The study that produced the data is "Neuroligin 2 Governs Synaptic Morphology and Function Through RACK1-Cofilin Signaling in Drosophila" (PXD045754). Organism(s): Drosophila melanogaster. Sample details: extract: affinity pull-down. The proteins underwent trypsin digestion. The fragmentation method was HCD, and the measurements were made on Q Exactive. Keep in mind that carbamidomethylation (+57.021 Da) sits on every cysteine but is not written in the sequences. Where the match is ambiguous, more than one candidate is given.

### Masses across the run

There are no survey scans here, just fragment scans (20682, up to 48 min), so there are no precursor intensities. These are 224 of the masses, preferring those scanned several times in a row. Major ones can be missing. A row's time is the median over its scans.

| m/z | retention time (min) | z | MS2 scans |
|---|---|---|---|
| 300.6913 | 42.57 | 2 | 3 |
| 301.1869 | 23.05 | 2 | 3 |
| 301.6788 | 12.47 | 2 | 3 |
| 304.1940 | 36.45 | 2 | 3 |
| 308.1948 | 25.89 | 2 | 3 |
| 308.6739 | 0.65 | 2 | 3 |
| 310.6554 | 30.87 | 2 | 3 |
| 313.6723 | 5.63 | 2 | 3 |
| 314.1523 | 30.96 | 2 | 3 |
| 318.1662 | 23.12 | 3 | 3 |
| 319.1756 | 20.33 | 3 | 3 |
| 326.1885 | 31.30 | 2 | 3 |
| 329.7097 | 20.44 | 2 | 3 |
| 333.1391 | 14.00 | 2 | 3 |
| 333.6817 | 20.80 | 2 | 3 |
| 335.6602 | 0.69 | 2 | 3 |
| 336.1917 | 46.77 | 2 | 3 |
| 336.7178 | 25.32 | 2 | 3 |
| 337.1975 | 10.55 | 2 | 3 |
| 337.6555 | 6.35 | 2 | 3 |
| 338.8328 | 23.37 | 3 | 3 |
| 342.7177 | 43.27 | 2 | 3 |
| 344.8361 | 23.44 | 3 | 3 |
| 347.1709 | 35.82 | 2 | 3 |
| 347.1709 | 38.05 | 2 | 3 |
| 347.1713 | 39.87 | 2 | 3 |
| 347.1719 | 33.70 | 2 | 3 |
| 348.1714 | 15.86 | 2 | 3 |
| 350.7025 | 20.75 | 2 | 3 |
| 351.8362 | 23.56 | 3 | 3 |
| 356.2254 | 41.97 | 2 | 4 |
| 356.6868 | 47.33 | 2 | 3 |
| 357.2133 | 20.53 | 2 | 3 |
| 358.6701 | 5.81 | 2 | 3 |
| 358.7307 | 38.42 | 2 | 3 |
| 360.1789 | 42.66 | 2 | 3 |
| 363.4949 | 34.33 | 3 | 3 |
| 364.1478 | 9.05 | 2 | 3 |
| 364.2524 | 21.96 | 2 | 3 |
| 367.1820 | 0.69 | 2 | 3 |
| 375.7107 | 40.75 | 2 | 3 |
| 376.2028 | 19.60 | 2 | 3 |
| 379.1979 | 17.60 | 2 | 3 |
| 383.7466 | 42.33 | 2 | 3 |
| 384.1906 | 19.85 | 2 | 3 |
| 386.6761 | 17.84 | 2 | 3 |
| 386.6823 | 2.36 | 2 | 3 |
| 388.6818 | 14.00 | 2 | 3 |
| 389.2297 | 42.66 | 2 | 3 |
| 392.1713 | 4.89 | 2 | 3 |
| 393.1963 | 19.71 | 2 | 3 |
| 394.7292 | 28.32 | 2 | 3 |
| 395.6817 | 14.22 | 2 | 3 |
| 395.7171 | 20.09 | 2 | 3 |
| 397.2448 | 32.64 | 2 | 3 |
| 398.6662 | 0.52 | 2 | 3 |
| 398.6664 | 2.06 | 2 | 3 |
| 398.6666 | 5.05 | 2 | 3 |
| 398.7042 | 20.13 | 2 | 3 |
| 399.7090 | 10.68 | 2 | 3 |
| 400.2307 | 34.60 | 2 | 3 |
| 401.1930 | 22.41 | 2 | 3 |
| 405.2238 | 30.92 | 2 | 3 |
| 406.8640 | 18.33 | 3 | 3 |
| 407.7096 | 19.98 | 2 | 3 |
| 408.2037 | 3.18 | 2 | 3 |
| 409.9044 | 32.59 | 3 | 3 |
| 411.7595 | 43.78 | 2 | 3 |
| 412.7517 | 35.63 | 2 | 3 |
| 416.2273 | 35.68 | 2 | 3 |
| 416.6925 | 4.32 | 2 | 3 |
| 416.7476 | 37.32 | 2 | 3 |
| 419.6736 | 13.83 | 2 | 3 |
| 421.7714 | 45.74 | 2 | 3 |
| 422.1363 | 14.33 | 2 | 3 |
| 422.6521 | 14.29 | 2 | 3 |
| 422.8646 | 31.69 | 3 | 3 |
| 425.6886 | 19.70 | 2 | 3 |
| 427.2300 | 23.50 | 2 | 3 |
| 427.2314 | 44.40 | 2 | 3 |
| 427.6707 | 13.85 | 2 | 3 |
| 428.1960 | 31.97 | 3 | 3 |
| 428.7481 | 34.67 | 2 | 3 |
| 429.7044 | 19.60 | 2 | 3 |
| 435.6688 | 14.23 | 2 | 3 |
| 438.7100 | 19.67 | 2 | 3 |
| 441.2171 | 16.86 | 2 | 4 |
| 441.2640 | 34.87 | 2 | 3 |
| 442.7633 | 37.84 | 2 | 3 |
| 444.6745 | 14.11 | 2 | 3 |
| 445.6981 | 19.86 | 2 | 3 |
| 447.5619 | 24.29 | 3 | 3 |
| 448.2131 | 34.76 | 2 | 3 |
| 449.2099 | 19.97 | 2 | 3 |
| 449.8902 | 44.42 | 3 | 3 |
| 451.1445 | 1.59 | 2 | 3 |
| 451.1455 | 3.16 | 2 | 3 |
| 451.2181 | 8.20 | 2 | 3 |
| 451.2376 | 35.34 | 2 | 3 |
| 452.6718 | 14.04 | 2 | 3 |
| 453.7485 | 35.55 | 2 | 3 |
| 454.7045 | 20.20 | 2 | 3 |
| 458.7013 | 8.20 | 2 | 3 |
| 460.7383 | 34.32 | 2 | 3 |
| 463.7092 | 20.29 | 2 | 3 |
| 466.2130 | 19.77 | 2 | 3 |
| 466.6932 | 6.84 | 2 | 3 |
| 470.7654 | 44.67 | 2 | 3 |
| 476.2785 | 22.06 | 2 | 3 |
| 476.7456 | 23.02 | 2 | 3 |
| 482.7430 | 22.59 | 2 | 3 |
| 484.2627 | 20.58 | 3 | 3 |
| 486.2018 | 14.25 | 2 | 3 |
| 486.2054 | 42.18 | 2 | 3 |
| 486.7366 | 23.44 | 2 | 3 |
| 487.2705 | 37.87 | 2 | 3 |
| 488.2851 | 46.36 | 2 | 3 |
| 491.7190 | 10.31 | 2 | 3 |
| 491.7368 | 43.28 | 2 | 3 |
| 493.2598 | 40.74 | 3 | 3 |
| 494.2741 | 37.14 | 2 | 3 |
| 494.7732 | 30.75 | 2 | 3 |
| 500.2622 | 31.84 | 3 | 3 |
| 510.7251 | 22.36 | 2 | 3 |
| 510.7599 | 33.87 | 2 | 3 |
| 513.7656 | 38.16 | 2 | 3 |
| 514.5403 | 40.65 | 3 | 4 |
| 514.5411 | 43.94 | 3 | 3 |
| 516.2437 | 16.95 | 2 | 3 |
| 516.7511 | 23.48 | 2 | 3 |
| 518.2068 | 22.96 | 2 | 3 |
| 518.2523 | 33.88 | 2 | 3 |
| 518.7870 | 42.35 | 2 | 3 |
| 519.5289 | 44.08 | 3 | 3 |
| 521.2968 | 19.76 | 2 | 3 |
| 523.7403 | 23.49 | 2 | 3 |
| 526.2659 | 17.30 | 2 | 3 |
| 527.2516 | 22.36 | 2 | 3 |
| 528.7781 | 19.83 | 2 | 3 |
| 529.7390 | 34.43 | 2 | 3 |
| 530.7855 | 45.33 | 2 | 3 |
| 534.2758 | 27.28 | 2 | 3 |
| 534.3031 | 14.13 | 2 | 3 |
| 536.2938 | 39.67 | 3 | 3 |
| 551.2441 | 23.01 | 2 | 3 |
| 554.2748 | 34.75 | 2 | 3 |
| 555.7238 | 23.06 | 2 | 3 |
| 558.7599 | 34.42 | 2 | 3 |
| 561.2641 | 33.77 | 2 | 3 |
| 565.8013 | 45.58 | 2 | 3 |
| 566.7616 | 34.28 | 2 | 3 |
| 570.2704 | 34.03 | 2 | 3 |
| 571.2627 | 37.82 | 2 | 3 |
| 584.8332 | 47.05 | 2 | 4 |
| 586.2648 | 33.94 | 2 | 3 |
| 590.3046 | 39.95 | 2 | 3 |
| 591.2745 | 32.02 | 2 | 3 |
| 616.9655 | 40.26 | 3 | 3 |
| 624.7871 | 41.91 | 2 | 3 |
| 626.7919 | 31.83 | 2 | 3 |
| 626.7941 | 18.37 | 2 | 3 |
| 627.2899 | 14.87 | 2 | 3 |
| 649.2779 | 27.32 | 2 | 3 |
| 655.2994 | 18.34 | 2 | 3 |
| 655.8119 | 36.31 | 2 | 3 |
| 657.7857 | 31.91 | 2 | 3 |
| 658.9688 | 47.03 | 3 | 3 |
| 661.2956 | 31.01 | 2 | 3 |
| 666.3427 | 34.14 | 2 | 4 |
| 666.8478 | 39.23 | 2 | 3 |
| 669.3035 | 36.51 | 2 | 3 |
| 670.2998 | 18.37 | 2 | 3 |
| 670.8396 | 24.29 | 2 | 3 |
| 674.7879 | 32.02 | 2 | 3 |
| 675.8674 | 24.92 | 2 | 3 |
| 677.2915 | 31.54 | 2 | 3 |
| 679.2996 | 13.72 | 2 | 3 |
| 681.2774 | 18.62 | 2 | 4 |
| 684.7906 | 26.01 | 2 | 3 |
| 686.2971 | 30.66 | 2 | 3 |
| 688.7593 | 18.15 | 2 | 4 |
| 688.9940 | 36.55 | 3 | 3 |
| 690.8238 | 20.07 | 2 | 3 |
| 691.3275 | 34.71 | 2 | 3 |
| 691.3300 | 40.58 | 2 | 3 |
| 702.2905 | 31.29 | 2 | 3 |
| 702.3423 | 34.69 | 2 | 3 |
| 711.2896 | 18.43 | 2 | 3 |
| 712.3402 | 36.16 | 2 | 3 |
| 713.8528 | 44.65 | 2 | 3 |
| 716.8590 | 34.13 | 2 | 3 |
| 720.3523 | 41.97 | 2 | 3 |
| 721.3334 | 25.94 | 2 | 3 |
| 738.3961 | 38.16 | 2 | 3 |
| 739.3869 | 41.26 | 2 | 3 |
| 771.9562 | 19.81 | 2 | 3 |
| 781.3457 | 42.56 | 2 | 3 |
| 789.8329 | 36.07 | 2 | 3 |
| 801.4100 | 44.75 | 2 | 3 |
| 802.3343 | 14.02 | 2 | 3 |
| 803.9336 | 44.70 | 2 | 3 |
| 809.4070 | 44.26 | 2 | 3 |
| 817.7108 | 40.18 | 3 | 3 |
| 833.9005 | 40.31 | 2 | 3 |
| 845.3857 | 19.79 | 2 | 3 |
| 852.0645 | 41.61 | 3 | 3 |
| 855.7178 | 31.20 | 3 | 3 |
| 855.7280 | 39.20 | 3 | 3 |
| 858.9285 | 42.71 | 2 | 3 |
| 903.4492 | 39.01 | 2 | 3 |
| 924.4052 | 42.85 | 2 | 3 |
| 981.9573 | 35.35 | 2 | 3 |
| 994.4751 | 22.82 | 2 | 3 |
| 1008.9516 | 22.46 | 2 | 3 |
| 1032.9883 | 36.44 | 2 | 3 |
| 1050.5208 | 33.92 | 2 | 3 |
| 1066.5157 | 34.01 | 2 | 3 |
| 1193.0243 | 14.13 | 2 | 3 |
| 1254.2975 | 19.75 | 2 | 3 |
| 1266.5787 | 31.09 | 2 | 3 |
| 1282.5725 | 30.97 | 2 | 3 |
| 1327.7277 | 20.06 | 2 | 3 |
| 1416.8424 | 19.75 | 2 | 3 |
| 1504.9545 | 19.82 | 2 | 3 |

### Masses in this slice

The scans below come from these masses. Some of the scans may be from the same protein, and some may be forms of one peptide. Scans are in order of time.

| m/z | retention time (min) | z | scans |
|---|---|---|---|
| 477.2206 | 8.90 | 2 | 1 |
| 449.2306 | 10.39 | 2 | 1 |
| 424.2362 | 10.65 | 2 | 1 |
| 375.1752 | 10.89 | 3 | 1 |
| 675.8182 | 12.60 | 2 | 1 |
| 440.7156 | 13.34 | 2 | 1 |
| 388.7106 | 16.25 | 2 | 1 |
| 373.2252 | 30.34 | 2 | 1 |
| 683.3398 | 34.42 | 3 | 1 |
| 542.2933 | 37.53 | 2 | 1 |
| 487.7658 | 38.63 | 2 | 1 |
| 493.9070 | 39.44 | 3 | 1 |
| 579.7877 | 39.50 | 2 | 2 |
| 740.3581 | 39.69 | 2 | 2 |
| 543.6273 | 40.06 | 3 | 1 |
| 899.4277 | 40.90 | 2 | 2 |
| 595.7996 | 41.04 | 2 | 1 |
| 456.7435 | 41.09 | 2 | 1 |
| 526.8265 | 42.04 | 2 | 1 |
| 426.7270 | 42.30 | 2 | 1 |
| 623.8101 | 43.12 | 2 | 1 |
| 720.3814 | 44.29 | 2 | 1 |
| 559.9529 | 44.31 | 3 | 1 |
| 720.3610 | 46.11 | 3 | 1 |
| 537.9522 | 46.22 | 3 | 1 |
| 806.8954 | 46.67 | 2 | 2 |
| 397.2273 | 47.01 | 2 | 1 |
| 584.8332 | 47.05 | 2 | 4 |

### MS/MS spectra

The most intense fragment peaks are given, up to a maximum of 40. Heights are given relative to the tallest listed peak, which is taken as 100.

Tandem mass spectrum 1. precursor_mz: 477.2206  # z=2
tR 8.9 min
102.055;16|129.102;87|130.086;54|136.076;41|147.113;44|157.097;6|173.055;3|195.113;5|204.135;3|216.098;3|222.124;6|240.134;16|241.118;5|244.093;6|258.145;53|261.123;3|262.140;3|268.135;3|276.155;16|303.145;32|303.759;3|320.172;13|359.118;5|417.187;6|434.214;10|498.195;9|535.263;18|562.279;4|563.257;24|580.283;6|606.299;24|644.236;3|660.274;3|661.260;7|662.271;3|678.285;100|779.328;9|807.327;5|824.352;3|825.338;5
Assignments: y1+ +K at 147.113, y2+ +E at 276.155, b2+ +YR at 320.172, b3+ +N at 434.214, b4+ +E at 563.257, b5+ +D at 678.285, b6+ +E at 807.327, y1-H2O+ at 129.102, y1-NH3+ at 130.086, y2-H2O+ at 258.145, b2-NH3+ at 303.145, b3-NH3+ at 417.187, b5-H2O+ at 660.274, b5-NH3+ at 661.260, a4+ at 535.263, a6+ at 779.328, int(NE-CO) at 216.098, int(NE) at 244.093, int(NED) at 359.118, imm E at 102.055, imm Y at 136.076
Proposed peptide: YRNEDEK
Match confidence: confident, 99%

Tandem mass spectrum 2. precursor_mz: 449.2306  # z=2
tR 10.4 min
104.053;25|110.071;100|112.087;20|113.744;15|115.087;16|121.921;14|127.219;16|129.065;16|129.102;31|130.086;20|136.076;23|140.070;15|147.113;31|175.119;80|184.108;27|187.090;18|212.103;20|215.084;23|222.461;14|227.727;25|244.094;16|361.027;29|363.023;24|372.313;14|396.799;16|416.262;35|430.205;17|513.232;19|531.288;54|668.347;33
Assignments: y1+ +R at 175.119, y3+ +QI at 416.262, y4+ +D at 531.288, y5+ +H at 668.347, b2-H2O+ at 212.103, int(DQ) at 244.094, imm H at 110.071, imm R-NH3 at 112.087
Proposed peptide: QTHDQIR
Match confidence: fairly confident, 95%

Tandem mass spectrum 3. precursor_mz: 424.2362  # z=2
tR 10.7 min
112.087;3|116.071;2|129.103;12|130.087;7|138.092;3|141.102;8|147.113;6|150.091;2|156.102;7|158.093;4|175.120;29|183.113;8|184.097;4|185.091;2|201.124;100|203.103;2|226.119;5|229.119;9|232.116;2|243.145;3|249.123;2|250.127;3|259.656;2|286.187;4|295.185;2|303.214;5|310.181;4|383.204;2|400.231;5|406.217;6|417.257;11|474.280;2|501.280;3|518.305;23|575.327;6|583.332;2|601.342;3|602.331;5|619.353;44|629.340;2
Assignments: y1+ +R at 175.120, y2+ +K at 303.214, y3+ +N at 417.257, y4+ +T at 518.305, y4++ at 259.656, y5+ +T at 619.353, y5++ at 310.181, b2+ +DL at 229.119, y1-NH3+ at 158.093, y2-NH3+ at 286.187, y3-NH3+ at 400.231, y4-NH3+ at 501.280, y5-H2O+ at 601.342, y5-NH3+ at 602.331, a2+ at 201.124, int(TT-H2O) at 185.091, int(TT) at 203.103, int(NK) at 243.145, imm R-NH3 at 112.087
Proposed peptide: DLTTNKR
Match confidence: confident, 99%

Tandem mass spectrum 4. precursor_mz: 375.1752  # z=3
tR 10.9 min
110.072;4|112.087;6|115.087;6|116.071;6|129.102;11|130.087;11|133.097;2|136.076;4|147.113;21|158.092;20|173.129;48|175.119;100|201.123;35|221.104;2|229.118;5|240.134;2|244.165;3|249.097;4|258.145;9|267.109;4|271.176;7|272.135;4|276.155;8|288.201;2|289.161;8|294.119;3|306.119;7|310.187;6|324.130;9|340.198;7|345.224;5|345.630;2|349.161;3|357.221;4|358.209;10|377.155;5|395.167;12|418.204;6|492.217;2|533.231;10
Assignments: y1+ +R at 175.119, y2+ +N at 289.161, y3+ +E at 418.204, y4+ +D at 533.231, b2+ +EH at 267.109, b3+ +G at 324.130, b4+ +A at 395.167, b5+ +P at 492.217, y1-NH3+ at 158.092, y2-NH3+ at 272.135, b2-H2O+ at 249.097, b3-H2O+ at 306.119, b4-H2O+ at 377.155, imm H at 110.072, imm R-NH3 at 112.087
Proposed peptide: EHGAPVDENR
Match confidence: confident, 99%

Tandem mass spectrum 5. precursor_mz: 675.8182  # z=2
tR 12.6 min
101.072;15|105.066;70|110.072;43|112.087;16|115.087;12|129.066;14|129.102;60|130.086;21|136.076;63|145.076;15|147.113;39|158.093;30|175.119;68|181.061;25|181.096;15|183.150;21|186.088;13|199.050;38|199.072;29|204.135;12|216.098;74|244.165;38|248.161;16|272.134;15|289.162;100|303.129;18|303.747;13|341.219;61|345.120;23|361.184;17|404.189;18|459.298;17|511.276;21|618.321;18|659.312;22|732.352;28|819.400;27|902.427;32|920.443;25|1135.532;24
Assignments: y1+ +R at 175.119, y2+ +N at 289.162, y3+ +D at 404.189, y5+ +TI at 618.321, y7+ +SN at 819.400, y8+ +T at 920.443, y10+ +SQ at 1135.532, b2+ +SQ at 216.098, b3+ +S at 303.129, y1-NH3+ at 158.093, y2-NH3+ at 272.134, y8-H2O+ at 902.427, b2-NH3+ at 199.072, imm Q at 101.072, imm R-NH3 at 112.087
Proposed peptide: SQSQTSNTIDNR
Match confidence: confident, 99%

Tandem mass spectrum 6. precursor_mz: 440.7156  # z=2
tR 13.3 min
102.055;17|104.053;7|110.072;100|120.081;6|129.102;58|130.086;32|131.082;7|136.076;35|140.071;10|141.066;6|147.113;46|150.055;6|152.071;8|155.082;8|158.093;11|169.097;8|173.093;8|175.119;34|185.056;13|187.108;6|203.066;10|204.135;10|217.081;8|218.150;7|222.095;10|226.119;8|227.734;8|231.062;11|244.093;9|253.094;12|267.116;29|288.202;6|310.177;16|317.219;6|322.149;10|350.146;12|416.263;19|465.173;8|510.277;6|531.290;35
Compared with scan 2, this peptide measures about 17.03 Da lighter. The peaks in common include scan 2's y1+, y3+ and y4+.
Assignments: y1+ +R at 175.119, y2+ +I at 288.202, y3+ +Q at 416.263, y4+ +D at 531.290, b3+ +(-17.03)-QTH at 350.146, b4+ +D at 465.173, y1-NH3+ at 158.093, a3+ at 322.149, imm H at 110.072
Proposed peptide: (-17.03)-QTHDQIR
Match confidence: confident, 98%

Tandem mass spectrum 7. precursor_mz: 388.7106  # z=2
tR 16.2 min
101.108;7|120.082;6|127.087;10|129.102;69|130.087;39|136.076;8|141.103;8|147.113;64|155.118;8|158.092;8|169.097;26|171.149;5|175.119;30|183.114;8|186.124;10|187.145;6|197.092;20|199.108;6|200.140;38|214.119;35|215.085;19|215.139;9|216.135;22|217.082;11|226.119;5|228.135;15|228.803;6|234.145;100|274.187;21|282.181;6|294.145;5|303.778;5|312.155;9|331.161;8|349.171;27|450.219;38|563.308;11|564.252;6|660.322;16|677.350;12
Assignments: y1+ +K at 147.113, y2+ +S at 234.145, y3+ +D at 349.171, y4+ +T at 450.219, y5+ +I at 563.308, y6+ +N at 677.350, b2+ +VN at 214.119, y1-H2O+ at 129.102, y1-NH3+ at 130.087, y2-H2O+ at 216.135, y3-H2O+ at 331.161, y6-NH3+ at 660.322, b2-NH3+ at 197.092, a2+ at 186.124, int(IT-CO) at 187.145, int(NI-CO) at 200.140, int(IT) at 215.139, int(TD) at 217.082, int(NI) at 228.135, imm K at 101.108
Proposed peptide: VNITDSK
Match confidence: confident, 99%

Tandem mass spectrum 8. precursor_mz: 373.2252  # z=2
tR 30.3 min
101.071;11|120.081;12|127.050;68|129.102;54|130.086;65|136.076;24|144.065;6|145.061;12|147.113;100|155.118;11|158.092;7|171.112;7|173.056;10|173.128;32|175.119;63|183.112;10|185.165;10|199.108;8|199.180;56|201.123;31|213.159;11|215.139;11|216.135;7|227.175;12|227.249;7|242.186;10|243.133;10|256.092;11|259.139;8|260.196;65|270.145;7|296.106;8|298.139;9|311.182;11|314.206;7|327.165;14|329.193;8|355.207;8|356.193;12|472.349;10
Assignments: y1+ +K at 147.113, y2+ +L at 260.196, y4+ +VI at 472.349, b2+ +GD at 173.056, y1-H2O+ at 129.102, y1-NH3+ at 130.086, y2-H2O+ at 242.186, b3-H2O+ at 256.092, a2+ at 145.061, int(TVI) at 314.206
Proposed peptide: GDTVILK
Match confidence: fairly confident, 95%

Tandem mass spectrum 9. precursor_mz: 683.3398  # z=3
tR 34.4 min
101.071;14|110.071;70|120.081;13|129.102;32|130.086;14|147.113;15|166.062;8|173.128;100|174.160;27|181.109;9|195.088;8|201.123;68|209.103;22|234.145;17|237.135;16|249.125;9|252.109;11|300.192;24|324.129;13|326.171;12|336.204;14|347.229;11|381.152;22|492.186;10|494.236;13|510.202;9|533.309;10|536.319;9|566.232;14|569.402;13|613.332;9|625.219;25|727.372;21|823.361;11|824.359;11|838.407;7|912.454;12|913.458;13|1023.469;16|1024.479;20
Assignments: y1+ +K at 147.113, y2+ +S at 234.145, y3+ +L at 347.229, y5+ +HE at 613.332, y7+ +GG at 727.372, y9+ +GQ at 912.454, b2+ +TV at 201.123, b3+ +V at 300.192, b5+ +VH at 536.319, b10+ at 1023.469, y1-H2O+ at 129.102, y1-NH3+ at 130.086, y8-NH3+ at 838.407, a2+ at 173.128, int(HA-CO) at 181.109, int(GH) at 195.088, int(HA) at 209.103, int(VH) at 237.135, int(GGH) at 252.109, int(HAD) at 324.129, int(VVH) at 336.204, int(GGHE) at 381.152, imm Q at 101.071, imm H at 110.071, y9+ isotope at 913.458, b10+ isotope at 1024.479
Proposed peptide: TVVVHADADDLGQGGHELSK
Match confidence: confident, 99%

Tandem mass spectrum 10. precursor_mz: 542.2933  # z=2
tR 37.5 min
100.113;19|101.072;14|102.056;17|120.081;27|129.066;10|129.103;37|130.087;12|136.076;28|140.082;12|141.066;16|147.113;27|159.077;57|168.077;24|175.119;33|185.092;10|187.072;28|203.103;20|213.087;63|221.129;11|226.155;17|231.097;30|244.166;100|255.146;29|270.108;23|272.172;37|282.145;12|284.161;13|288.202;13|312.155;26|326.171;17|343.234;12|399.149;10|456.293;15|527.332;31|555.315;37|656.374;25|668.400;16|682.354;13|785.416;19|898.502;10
Assignments: y1+ +R at 175.119, y2+ +P at 272.172, y4+ +AI at 456.293, y5+ +A at 527.332, y6+ +E at 656.374, y7+ +E at 785.416, y8+ +L at 898.502, y2-NH3+ at 255.146, b2-H2O+ at 168.077, b3-NH3+ at 282.145, a1+ at 101.072, imm E at 102.056
Proposed peptide: QGLEEAAIPR
Match confidence: confident, 99%

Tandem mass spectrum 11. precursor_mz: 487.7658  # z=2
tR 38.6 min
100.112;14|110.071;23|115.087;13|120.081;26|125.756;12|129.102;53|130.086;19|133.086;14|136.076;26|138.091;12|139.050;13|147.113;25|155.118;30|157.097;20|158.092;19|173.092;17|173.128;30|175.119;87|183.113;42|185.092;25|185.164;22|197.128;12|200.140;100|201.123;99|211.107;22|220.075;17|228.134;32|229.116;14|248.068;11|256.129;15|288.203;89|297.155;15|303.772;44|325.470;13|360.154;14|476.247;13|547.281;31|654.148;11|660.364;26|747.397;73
Assignments: y1+ +R at 175.119, y4+ +VSD at 476.247, y5+ +A at 547.281, y6+ +L at 660.364, y7+ +S at 747.397, b2+ +NL at 228.134, y1-NH3+ at 158.092, y3-NH3+ at 360.154, b2-NH3+ at 211.107, b3-H2O+ at 297.155, a2+ at 200.140
Proposed peptide: NLSLAVSDR
Match confidence: fairly confident, 90%

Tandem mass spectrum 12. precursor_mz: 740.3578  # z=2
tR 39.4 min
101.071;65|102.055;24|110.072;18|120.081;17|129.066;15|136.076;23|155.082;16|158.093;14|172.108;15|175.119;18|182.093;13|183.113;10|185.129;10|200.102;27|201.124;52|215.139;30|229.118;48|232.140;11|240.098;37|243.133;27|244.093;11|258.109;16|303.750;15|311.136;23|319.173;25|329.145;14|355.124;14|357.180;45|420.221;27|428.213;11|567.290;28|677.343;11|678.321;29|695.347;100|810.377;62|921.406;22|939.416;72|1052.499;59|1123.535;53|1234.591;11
Assignments: y1+ +R at 175.119, y2+ +G at 232.140, y3+ +S at 319.173, y4+ +T at 420.221, y5+ +F at 567.290, y6+ +Q at 695.347, y7+ +D at 810.377, y8+ +E at 939.416, y9+ +L at 1052.499, y10+ +A at 1123.535, b2+ +VE at 229.118, b3+ +Q at 357.180, b4+ +A at 428.213, y1-NH3+ at 158.093, y6-H2O+ at 677.343, y6-NH3+ at 678.321, y8-H2O+ at 921.406, a2+ at 201.124, int(QA-CO) at 172.108, int(AL) at 185.129, int(QA) at 200.102, int(LE-CO) at 215.139, int(EQ-H2O) at 240.098, int(LE) at 243.133, int(DQ) at 244.093, int(EQ) at 258.109, int(EQA-H2O) at 311.136, int(EQA) at 329.145, imm Q at 101.071, imm E at 102.055, imm F at 120.081
Proposed peptide: VEQALEDQFTSGR
Match confidence: confident, 99%

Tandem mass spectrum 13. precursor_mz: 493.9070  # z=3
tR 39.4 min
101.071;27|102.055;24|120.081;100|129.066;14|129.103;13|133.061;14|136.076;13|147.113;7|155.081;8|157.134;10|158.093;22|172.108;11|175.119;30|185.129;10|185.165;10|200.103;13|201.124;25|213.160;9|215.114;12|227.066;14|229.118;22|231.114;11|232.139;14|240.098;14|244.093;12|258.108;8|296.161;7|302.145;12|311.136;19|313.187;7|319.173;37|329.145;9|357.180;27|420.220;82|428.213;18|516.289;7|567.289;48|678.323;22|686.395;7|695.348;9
Same neutral mass as scan 12, at another charge and at about the same time. Shared peaks include that scan's b3+, b4+, y1+, y2+, y3+, y4+, y5+ and y6+.
Assignments: y1+ +R at 175.119, y2+ +G at 232.139, y3+ +S at 319.173, y4+ +T at 420.220, y5+ +F at 567.289, y6+ +Q at 695.348, b2+ +VE at 229.118, b3+ +Q at 357.180, b4+ +A at 428.213, y1-NH3+ at 158.093, y2-NH3+ at 215.114, y3-NH3+ at 302.145, y6-NH3+ at 678.323, a2+ at 201.124, int(AL-CO) at 157.134, int(QA-CO) at 172.108, int(AL) at 185.129, int(QA) at 200.103, int(EQ-H2O) at 240.098, int(DQ) at 244.093, int(EQ) at 258.108, int(EQA-H2O) at 311.136, int(QAL) at 313.187, int(EQA) at 329.145, imm Q at 101.071, imm E at 102.055, imm F at 120.081
Proposed peptide: VEQALEDQFTSGR
Match confidence: confident, 99%

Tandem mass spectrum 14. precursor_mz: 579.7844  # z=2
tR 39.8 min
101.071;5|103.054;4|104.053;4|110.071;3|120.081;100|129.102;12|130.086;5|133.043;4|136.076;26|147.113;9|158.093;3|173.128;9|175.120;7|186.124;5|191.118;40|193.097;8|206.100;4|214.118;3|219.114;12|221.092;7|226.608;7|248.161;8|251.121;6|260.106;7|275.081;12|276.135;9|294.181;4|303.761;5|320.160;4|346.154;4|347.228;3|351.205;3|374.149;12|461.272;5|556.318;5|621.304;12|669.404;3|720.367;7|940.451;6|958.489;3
Assignments: y1+ +K at 147.113, y2+ +T at 248.161, y3+ +V at 347.228, y4+ +N at 461.272, y5+ +C at 621.304, y6+ +V at 720.367, y8+ +GY at 940.451, b2+ +AF at 219.114, b3+ +G at 276.135, y1-H2O+ at 129.102, y1-NH3+ at 130.086, a2+ at 191.118, int(NV-CO) at 186.124, int(GY-CO) at 193.097, int(NV) at 214.118, int(GY) at 221.092, int(VC) at 260.106, int(CN) at 275.081, int(GYV) at 320.160, int(VCN) at 374.149, imm F at 120.081, imm C(cam) at 133.043, imm Y at 136.076
Proposed peptide: AFGYVCNVTK
Match confidence: confident, 99%

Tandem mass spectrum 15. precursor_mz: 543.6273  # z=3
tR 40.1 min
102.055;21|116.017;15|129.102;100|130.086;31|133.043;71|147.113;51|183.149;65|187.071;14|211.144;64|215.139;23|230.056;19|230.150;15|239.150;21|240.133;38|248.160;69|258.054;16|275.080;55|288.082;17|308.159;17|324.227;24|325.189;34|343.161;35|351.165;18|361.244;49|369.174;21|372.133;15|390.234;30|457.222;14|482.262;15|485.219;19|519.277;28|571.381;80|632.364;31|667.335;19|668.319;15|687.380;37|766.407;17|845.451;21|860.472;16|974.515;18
Assignments: y1+ +K at 147.113, y2+ +T at 248.160, y3+ +I at 361.244, y5+ +PI at 571.381, y7+ +CN at 845.451, y1-H2O+ at 129.102, y1-NH3+ at 130.086, y2-H2O+ at 230.150, b2-H2O+ at 239.150, b2-NH3+ at 240.133, b3-NH3+ at 369.174, b4-NH3+ at 482.262, b6-H2O+ at 667.335, b6-NH3+ at 668.319, b7-H2O+ at 766.407, int(PII) at 324.227, int(NPI) at 325.189, int(CNP) at 372.133, int(CNPI) at 485.219, imm E at 102.055, imm C(cam) at 133.043
Proposed peptide: QKELEGVCNPIITK
Match confidence: fairly confident, 90%
Looks chimeric with: INDLIESGVK (2+), giving b3+ at 343.161, y4+ at 390.234, y5+ at 519.277, y6+ at 632.364, y8+ at 860.472, y9+ at 974.515

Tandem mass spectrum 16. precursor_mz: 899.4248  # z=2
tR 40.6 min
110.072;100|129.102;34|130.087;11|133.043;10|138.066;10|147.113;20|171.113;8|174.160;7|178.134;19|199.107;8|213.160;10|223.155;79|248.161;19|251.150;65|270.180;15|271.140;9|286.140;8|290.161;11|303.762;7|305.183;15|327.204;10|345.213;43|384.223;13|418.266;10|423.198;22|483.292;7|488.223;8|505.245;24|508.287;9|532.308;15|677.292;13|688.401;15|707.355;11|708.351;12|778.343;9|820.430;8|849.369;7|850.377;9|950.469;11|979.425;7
Assignments: y1+ +K at 147.113, y2+ +T at 248.161, y3+ +P at 345.213, y4+ +C at 505.245, y6+ +GD at 677.292, y7+ +T at 778.343, y8+ +A at 849.369, b2+ +HL at 251.150, b4+ +GD at 423.198, b8+ at 820.430, y1-H2O+ at 129.102, y1-NH3+ at 130.087, y3-H2O+ at 327.204, b3-H2O+ at 290.161, a2+ at 223.155, int(LG) at 171.113, int(PT) at 199.107, int(LGD) at 286.140, imm H at 110.072, imm C(cam) at 133.043
Proposed peptide: HLGDLGNIEATGDCPTK
Match confidence: confident, 99%

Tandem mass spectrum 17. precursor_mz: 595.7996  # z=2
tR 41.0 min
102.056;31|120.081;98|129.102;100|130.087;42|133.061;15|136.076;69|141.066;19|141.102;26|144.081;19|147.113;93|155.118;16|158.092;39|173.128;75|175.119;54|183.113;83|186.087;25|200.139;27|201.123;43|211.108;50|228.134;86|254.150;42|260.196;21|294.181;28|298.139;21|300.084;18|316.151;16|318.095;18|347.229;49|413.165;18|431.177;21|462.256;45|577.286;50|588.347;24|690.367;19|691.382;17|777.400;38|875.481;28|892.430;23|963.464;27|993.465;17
Assignments: y1+ +K at 147.113, y2+ +L at 260.196, y3+ +S at 347.229, y4+ +D at 462.256, y5+ +D at 577.286, y6+ +L at 690.367, y7+ +S at 777.400, y8+ +D at 892.430, y9+ +A at 963.464, b2+ +LN at 228.134, y1-H2O+ at 129.102, y1-NH3+ at 130.087, b2-NH3+ at 211.108, a2+ at 200.139, int(DSL-H2O) at 298.139, int(DDS-H2O) at 300.084, int(DSL) at 316.151, int(DDS) at 318.095, int(DSLD) at 431.177
Proposed peptide: LNADSLDDSLK
Match confidence: confident, 99%

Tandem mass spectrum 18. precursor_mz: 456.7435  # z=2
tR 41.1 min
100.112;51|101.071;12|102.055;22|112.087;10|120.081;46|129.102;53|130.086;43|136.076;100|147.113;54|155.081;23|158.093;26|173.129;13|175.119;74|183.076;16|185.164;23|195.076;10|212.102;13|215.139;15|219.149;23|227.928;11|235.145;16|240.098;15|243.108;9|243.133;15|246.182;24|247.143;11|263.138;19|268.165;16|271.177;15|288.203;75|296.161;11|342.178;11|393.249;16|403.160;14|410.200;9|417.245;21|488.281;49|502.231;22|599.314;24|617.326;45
Assignments: y1+ +R at 175.119, y2+ +I at 288.203, y3+ +E at 417.245, y4+ +A at 488.281, y5+ +E at 617.326, b2+ +(-17.03)-QA at 183.076, b3+ +I at 296.161, y1-NH3+ at 158.093, y2-NH3+ at 271.177, y5-H2O+ at 599.314, a2+ at 155.081, a3+ at 268.165, imm Q at 101.071, imm E at 102.055, imm R-NH3 at 112.087
Proposed peptide: (-17.03)-QAIEAEIR
Match confidence: confident, 99%

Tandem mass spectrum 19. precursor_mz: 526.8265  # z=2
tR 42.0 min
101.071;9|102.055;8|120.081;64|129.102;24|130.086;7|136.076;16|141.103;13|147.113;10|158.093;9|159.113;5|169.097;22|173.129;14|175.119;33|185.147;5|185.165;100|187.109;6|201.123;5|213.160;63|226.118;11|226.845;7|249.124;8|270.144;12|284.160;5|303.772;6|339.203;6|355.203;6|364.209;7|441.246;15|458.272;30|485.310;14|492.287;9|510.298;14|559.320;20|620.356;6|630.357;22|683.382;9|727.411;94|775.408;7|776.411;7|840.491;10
Assignments: y1+ +R at 175.119, y4+ +PSV at 458.272, y5+ +T at 559.320, y6+ +A at 630.357, y7+ +P at 727.411, y7++ at 364.209, y8+ +I at 840.491, b2+ +VI at 213.160, y1-NH3+ at 158.093, y4-NH3+ at 441.246, y7-H2O++ at 355.203, a2+ at 185.165, int(PA-CO) at 141.103, int(SV-CO) at 159.113, int(PA) at 169.097, int(SV) at 187.109, int(PAT) at 270.144, int(PSV) at 284.160
Proposed peptide: VIIPATPSVR
Match confidence: confident, 99%

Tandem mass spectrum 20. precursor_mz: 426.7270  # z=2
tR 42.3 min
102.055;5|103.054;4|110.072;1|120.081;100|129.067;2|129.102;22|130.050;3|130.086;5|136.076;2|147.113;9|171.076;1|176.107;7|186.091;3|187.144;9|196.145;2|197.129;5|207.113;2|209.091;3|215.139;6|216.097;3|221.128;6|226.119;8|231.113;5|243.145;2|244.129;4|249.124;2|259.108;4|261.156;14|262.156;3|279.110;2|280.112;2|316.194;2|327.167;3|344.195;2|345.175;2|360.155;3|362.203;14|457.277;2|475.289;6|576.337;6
Assignments: y1+ +K at 147.113, y2+ +N at 261.156, y3+ +T at 362.203, y4+ +L at 475.289, y5+ +T at 576.337, b1+ +(+42.01)-S at 130.050, y1-H2O+ at 129.102, y1-NH3+ at 130.086, y2-H2O+ at 243.145, y2-NH3+ at 244.129, y3-H2O+ at 344.195, y3-NH3+ at 345.175, y4-H2O+ at 457.277, b2-H2O+ at 259.108, b3-H2O+ at 360.155, a1+ at 102.055, a2+ at 249.124, int(TL-CO) at 187.144, int(TL-H2O) at 197.129, int(TL) at 215.139, int(TN) at 216.097, imm F at 120.081
Proposed peptide: (+42.01)-SFTLTNK
Match confidence: confident, 99%

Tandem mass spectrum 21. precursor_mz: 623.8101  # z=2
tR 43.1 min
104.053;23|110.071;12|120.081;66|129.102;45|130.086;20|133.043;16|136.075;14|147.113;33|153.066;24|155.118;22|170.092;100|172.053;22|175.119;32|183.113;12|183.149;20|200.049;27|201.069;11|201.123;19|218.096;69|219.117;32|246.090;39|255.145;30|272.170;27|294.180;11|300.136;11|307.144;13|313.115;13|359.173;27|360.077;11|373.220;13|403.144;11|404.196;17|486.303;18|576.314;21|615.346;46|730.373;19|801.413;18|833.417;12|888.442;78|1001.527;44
Assignments: y1+ +R at 175.119, y2+ +P at 272.170, y3+ +T at 373.220, y4+ +I at 486.303, y5+ +E at 615.346, y6+ +D at 730.373, y7+ +A at 801.413, y8+ +S at 888.442, y9+ +L at 1001.527, b2+ +NM at 246.090, b3+ +L at 359.173, y2-NH3+ at 255.145, a2+ at 218.096, int(LS-H2O) at 183.113, int(LS) at 201.123, int(SADE) at 403.144, imm M at 104.053
Proposed peptide: NMLSADEITPR
Match confidence: confident, 99%

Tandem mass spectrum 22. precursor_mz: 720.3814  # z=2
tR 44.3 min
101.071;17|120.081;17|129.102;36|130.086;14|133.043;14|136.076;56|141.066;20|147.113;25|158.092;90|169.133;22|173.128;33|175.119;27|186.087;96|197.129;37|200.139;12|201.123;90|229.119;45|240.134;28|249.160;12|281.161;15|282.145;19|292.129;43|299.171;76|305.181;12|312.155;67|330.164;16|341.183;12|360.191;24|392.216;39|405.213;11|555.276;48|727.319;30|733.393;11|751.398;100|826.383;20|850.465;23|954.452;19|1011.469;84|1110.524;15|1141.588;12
Assignments: y1+ +K at 147.113, y3+ +GT at 305.181, y4+ +S at 392.216, y5+ +Y at 555.276, y7+ +PV at 751.398, y8+ +V at 850.465, y10+ +YQ at 1141.588, b2+ +NA at 186.087, b3+ +I at 299.171, y1-H2O+ at 129.102, y1-NH3+ at 130.086, y7-H2O+ at 733.393, b3-H2O+ at 281.161, b3-NH3+ at 282.145, a2+ at 158.092, int(VP-CO) at 169.133, int(VP) at 197.129, int(YQ) at 292.129, int(PVY) at 360.191, int(IYQ) at 405.213, imm Q at 101.071, imm Y at 136.076
Proposed peptide: NAIYQVPVYSGTK
Match confidence: confident, 99%

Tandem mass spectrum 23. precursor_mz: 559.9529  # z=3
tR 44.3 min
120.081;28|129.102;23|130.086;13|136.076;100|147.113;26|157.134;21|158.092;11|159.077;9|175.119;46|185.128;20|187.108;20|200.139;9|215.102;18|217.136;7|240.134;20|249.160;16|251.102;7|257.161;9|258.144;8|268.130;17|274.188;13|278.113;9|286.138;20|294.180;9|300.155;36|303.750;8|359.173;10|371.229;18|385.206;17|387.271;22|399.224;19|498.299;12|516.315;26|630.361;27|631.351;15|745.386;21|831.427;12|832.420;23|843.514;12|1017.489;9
Assignments: y1+ +R at 175.119, y2+ +V at 274.188, y3+ +L at 387.271, y4+ +E at 516.315, y5+ +N at 630.361, y6+ +N(+0.98) at 745.386, y7+ +S at 832.420, y9+ +NA at 1017.489, b2+ +IA at 185.128, b3+ +D at 300.155, b4+ +V at 399.224, b5+ +V at 498.299, y1-NH3+ at 158.092, y2-NH3+ at 257.161, a2+ at 157.134, a4+ at 371.229, int(AS) at 159.077, int(DV-CO) at 187.108, int(DV) at 215.102, int(YN) at 278.113, int(ADV) at 286.138, int(ADVV) at 385.206, imm Y at 136.076
Proposed peptide: IADVVYNASN(+0.98)NELVR
Match confidence: leaning, 65%
Competing matches: IADVVYNASNN(+0.98)ELVR (doubtful, 35%)
Localization is not certain.

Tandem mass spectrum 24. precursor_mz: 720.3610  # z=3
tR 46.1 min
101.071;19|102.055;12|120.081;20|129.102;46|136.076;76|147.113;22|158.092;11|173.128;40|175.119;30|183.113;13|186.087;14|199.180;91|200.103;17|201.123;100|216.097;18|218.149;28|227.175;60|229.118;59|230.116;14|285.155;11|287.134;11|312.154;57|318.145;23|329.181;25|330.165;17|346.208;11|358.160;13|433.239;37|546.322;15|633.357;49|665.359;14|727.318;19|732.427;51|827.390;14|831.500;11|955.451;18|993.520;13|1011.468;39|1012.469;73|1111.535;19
Assignments: y1+ +K at 147.113, y2+ +A at 218.149, y3+ +Q at 346.208, y4+ +S at 433.239, y5+ +L at 546.322, y6+ +S at 633.357, y7+ +V at 732.427, y8+ +V at 831.500, b2+ +LI at 227.175, y1-H2O+ at 129.102, y2-NH3+ at 201.123, y3-NH3+ at 329.181, a2+ at 199.180, int(AQ) at 200.103, int(SQ) at 216.097, int(VE) at 229.118, int(SQA) at 287.134, int(VEE) at 358.160, imm Q at 101.071, imm E at 102.055
Proposed peptide: LIVEEAQNDDNSVVSLSQAK
Match confidence: fairly confident, 90%

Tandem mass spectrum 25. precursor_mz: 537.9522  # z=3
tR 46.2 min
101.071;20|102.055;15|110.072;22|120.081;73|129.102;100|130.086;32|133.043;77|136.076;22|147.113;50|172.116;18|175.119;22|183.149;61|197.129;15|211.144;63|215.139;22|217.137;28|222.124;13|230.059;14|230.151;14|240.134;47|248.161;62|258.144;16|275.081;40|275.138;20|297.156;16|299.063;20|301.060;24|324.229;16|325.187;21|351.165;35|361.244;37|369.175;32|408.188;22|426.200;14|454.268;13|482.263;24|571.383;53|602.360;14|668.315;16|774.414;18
Relative to scan 15, the neutral mass is about 17.03 Da lighter. The peaks in common include scan 15's y1+, y2+, y3+ and y5+.
Assignments: y1+ +K at 147.113, y2+ +T at 248.161, y3+ +I at 361.244, y5+ +PI at 571.383, b2+ +(-17.03)-QK at 240.134, b3+ +E at 369.175, b4+ +L at 482.263, y1-H2O+ at 129.102, y1-NH3+ at 130.086, y2-H2O+ at 230.151, b2-H2O+ at 222.124, b3-H2O+ at 351.165, a4+ at 454.268, int(PII) at 324.229, int(NPI) at 325.187, imm Q at 101.071, imm E at 102.055, imm C(cam) at 133.043
Proposed peptide: (-17.03)-QKELEGVCNPIITK
Match confidence: confident, 99%

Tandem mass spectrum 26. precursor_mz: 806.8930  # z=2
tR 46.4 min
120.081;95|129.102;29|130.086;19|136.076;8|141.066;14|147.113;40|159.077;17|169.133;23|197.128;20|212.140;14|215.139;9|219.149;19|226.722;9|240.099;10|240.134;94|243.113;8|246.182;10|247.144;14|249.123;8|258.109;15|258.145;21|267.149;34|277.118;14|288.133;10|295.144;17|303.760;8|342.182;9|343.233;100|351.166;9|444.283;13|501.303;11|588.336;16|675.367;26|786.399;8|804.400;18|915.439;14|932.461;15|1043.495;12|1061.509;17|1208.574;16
Assignments: y1+ +K at 147.113, y2+ +V at 246.182, y3+ +P at 343.233, y4+ +T at 444.283, y5+ +G at 501.303, y6+ +S at 588.336, y7+ +S at 675.367, y8+ +E at 804.400, y9+ +Q at 932.461, y10+ +E at 1061.509, y11+ +F at 1208.574, b2+ +GT at 159.077, b3+ +V at 258.145, y1-H2O+ at 129.102, y1-NH3+ at 130.086, y8-H2O+ at 786.399, y9-NH3+ at 915.439, y10-H2O+ at 1043.495, b2-H2O+ at 141.066, b3-H2O+ at 240.134, int(PV-CO) at 169.133, int(PV) at 197.128, int(VF-CO) at 219.149, int(EQ-H2O) at 240.099, int(VF) at 247.144, int(FE-CO) at 249.123, int(EQ) at 258.109, int(FF-CO) at 267.149, int(FE) at 277.118, int(FF) at 295.144, imm F at 120.081
Proposed peptide: GTVFFEQESSGTPVK
Match confidence: confident, 99%

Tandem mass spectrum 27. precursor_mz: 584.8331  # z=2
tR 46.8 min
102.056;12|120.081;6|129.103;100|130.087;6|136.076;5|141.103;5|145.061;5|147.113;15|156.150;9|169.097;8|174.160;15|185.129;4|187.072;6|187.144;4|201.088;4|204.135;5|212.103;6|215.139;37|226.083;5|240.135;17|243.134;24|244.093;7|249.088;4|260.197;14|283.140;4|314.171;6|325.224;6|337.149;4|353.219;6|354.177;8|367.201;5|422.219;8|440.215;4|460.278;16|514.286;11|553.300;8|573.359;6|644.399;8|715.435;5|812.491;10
Assignments: y1+ +K at 147.113, y2+ +L at 260.197, y4+ +AE at 460.278, y5+ +I at 573.359, y6+ +A at 644.399, y7+ +A at 715.435, y8+ +P at 812.491, b2+ +IE at 243.134, y1-H2O+ at 129.103, y1-NH3+ at 130.087, a2+ at 215.139, int(PAA) at 240.135, int(NPA) at 283.140, int(IAE) at 314.171, int(PAAI) at 353.219, int(NPAA) at 354.177, int(PAAIAE) at 553.300, imm E at 102.056
Proposed peptide: IENPAAIAELK
Match confidence: confident, 99%

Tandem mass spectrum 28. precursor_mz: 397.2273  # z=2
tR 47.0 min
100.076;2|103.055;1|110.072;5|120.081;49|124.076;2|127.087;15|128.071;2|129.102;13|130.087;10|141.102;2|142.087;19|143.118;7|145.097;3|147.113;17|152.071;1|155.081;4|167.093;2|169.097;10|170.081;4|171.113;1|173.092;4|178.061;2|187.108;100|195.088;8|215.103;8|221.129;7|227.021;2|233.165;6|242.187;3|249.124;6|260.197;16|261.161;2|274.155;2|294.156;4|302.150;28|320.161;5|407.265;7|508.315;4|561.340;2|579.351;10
Assignments: y1+ +K at 147.113, y2+ +L at 260.197, y3+ +F at 407.265, y4+ +T at 508.315, y5+ +A at 579.351, b2+ +DV at 215.103, y1-H2O+ at 129.102, y1-NH3+ at 130.087, y2-H2O+ at 242.187, y5-H2O+ at 561.340, a2+ at 187.108, int(VA-CO) at 143.118, int(AT-CO) at 145.097, int(AT-H2O) at 155.081, int(VA) at 171.113, int(AT) at 173.092, int(TF-CO) at 221.129, int(FL-CO) at 233.165, int(TF) at 249.124, int(FL) at 261.161, int(ATF-H2O) at 302.150, int(ATF) at 320.161, imm F at 120.081
Proposed peptide: DVATFLK
Match confidence: confident, 98%

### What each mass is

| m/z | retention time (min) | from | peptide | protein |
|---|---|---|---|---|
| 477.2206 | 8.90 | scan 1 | YRNEDEK | Hsc70-4 |
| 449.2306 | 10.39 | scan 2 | QTHDQIR | Spn88Ea |
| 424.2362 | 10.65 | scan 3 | DLTTNKR | Hsc70-4 |
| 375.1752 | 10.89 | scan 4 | EHGAPVDENR | Sod1 |
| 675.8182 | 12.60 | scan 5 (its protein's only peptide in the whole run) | SQSQTSNTIDNR | RE31380p (Q6NP37) (rests on one peptide) |
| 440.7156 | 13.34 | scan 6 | (-17.03)-QTHDQIR | Spn88Ea |
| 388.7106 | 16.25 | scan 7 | VNITDSK | Sod1 |
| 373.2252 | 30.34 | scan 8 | GDTVILK | TER94 |
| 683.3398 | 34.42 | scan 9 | TVVVHADADDLGQGGHELSK | Sod1 |
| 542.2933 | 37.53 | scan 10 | QGLEEAAIPR | Ldsdh1 |
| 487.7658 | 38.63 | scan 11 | NLSLAVSDR | Opa1 |
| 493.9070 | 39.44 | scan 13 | VEQALEDQFTSGR | RpS8 |
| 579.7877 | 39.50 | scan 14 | AFGYVCNVTK | Ldsdh1 |
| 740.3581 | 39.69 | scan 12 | VEQALEDQFTSGR | RpS8 |
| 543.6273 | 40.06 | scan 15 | QKELEGVCNPIITK | Hsc70-4 |
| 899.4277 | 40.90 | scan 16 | HLGDLGNIEATGDCPTK | Sod1 |
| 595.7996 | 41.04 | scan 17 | LNADSLDDSLK | Spn88Ea |
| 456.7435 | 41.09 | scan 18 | (-17.03)-QAIEAEIR | TER94 |
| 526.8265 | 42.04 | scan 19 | VIIPATPSVR | Dbct |
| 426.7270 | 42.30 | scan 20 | (+42.01)-SFTLTNK | Adh |
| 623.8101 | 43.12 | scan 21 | NMLSADEITPR | Spn88Ea |
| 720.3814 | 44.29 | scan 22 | NAIYQVPVYSGTK | Adh |
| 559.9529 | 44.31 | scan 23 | IADVVYNASN(+0.98)NELVR (site uncertain) | RpS8 |
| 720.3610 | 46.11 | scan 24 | LIVEEAQNDDNSVVSLSQAK | TER94 |
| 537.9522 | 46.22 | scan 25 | (-17.03)-QKELEGVCNPIITK | Hsc70-4 |
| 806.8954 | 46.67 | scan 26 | GTVFFEQESSGTPVK | Sod1 |
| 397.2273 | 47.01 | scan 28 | DVATFLK | Cyt-c1 |
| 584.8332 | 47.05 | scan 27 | IENPAAIAELK | Adh |

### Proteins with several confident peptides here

- Scans 1, 3, 15 and 25: 3 peptides of Heat shock 70 kDa protein cognate 4 (Hsc70-4, P11147). These scans cover residues 252-258, 525-531 and 596-609 of its 651 residues.
- Scans 2, 6, 17 and 21: 3 peptides of Serine protease inhibitor 88Ea (Spn88Ea, Q9VFC2). These scans cover residues 172-189 and 295-305 of its 427 residues.
- Scans 4, 7, 9, 16 and 26: 5 peptides of Superoxide dismutase [Cu-Zn] (Sod1, P61851). These scans cover residues 15-29, 69-102 and 115-134 of its 153 residues.
- Scans 8, 18 and 24: 3 peptides of Transitional endoplasmic reticulum ATPase TER94 (TER94, Q7KN62). These scans cover residues 23-42, 51-57 and 698-705 of its 801 residues.
- Scans 10 and 14: 2 peptides of Short-chain dehydrogenase/reductase 3 (Ldsdh1, Q8SWZ9). These scans cover residues 109-118 and 278-287 of its 320 residues.
- Scans 12, 13 and 23: 2 peptides of Small ribosomal subunit protein eS8 (RpS8, Q8MLY8). These scans cover residues 78-92 and 160-172 of its 208 residues.
- Scans 20, 22 and 27: 3 peptides of Alcohol dehydrogenase (Adh, P00334). These scans cover residues 2-8, 41-51 and 145-157 of its 256 residues.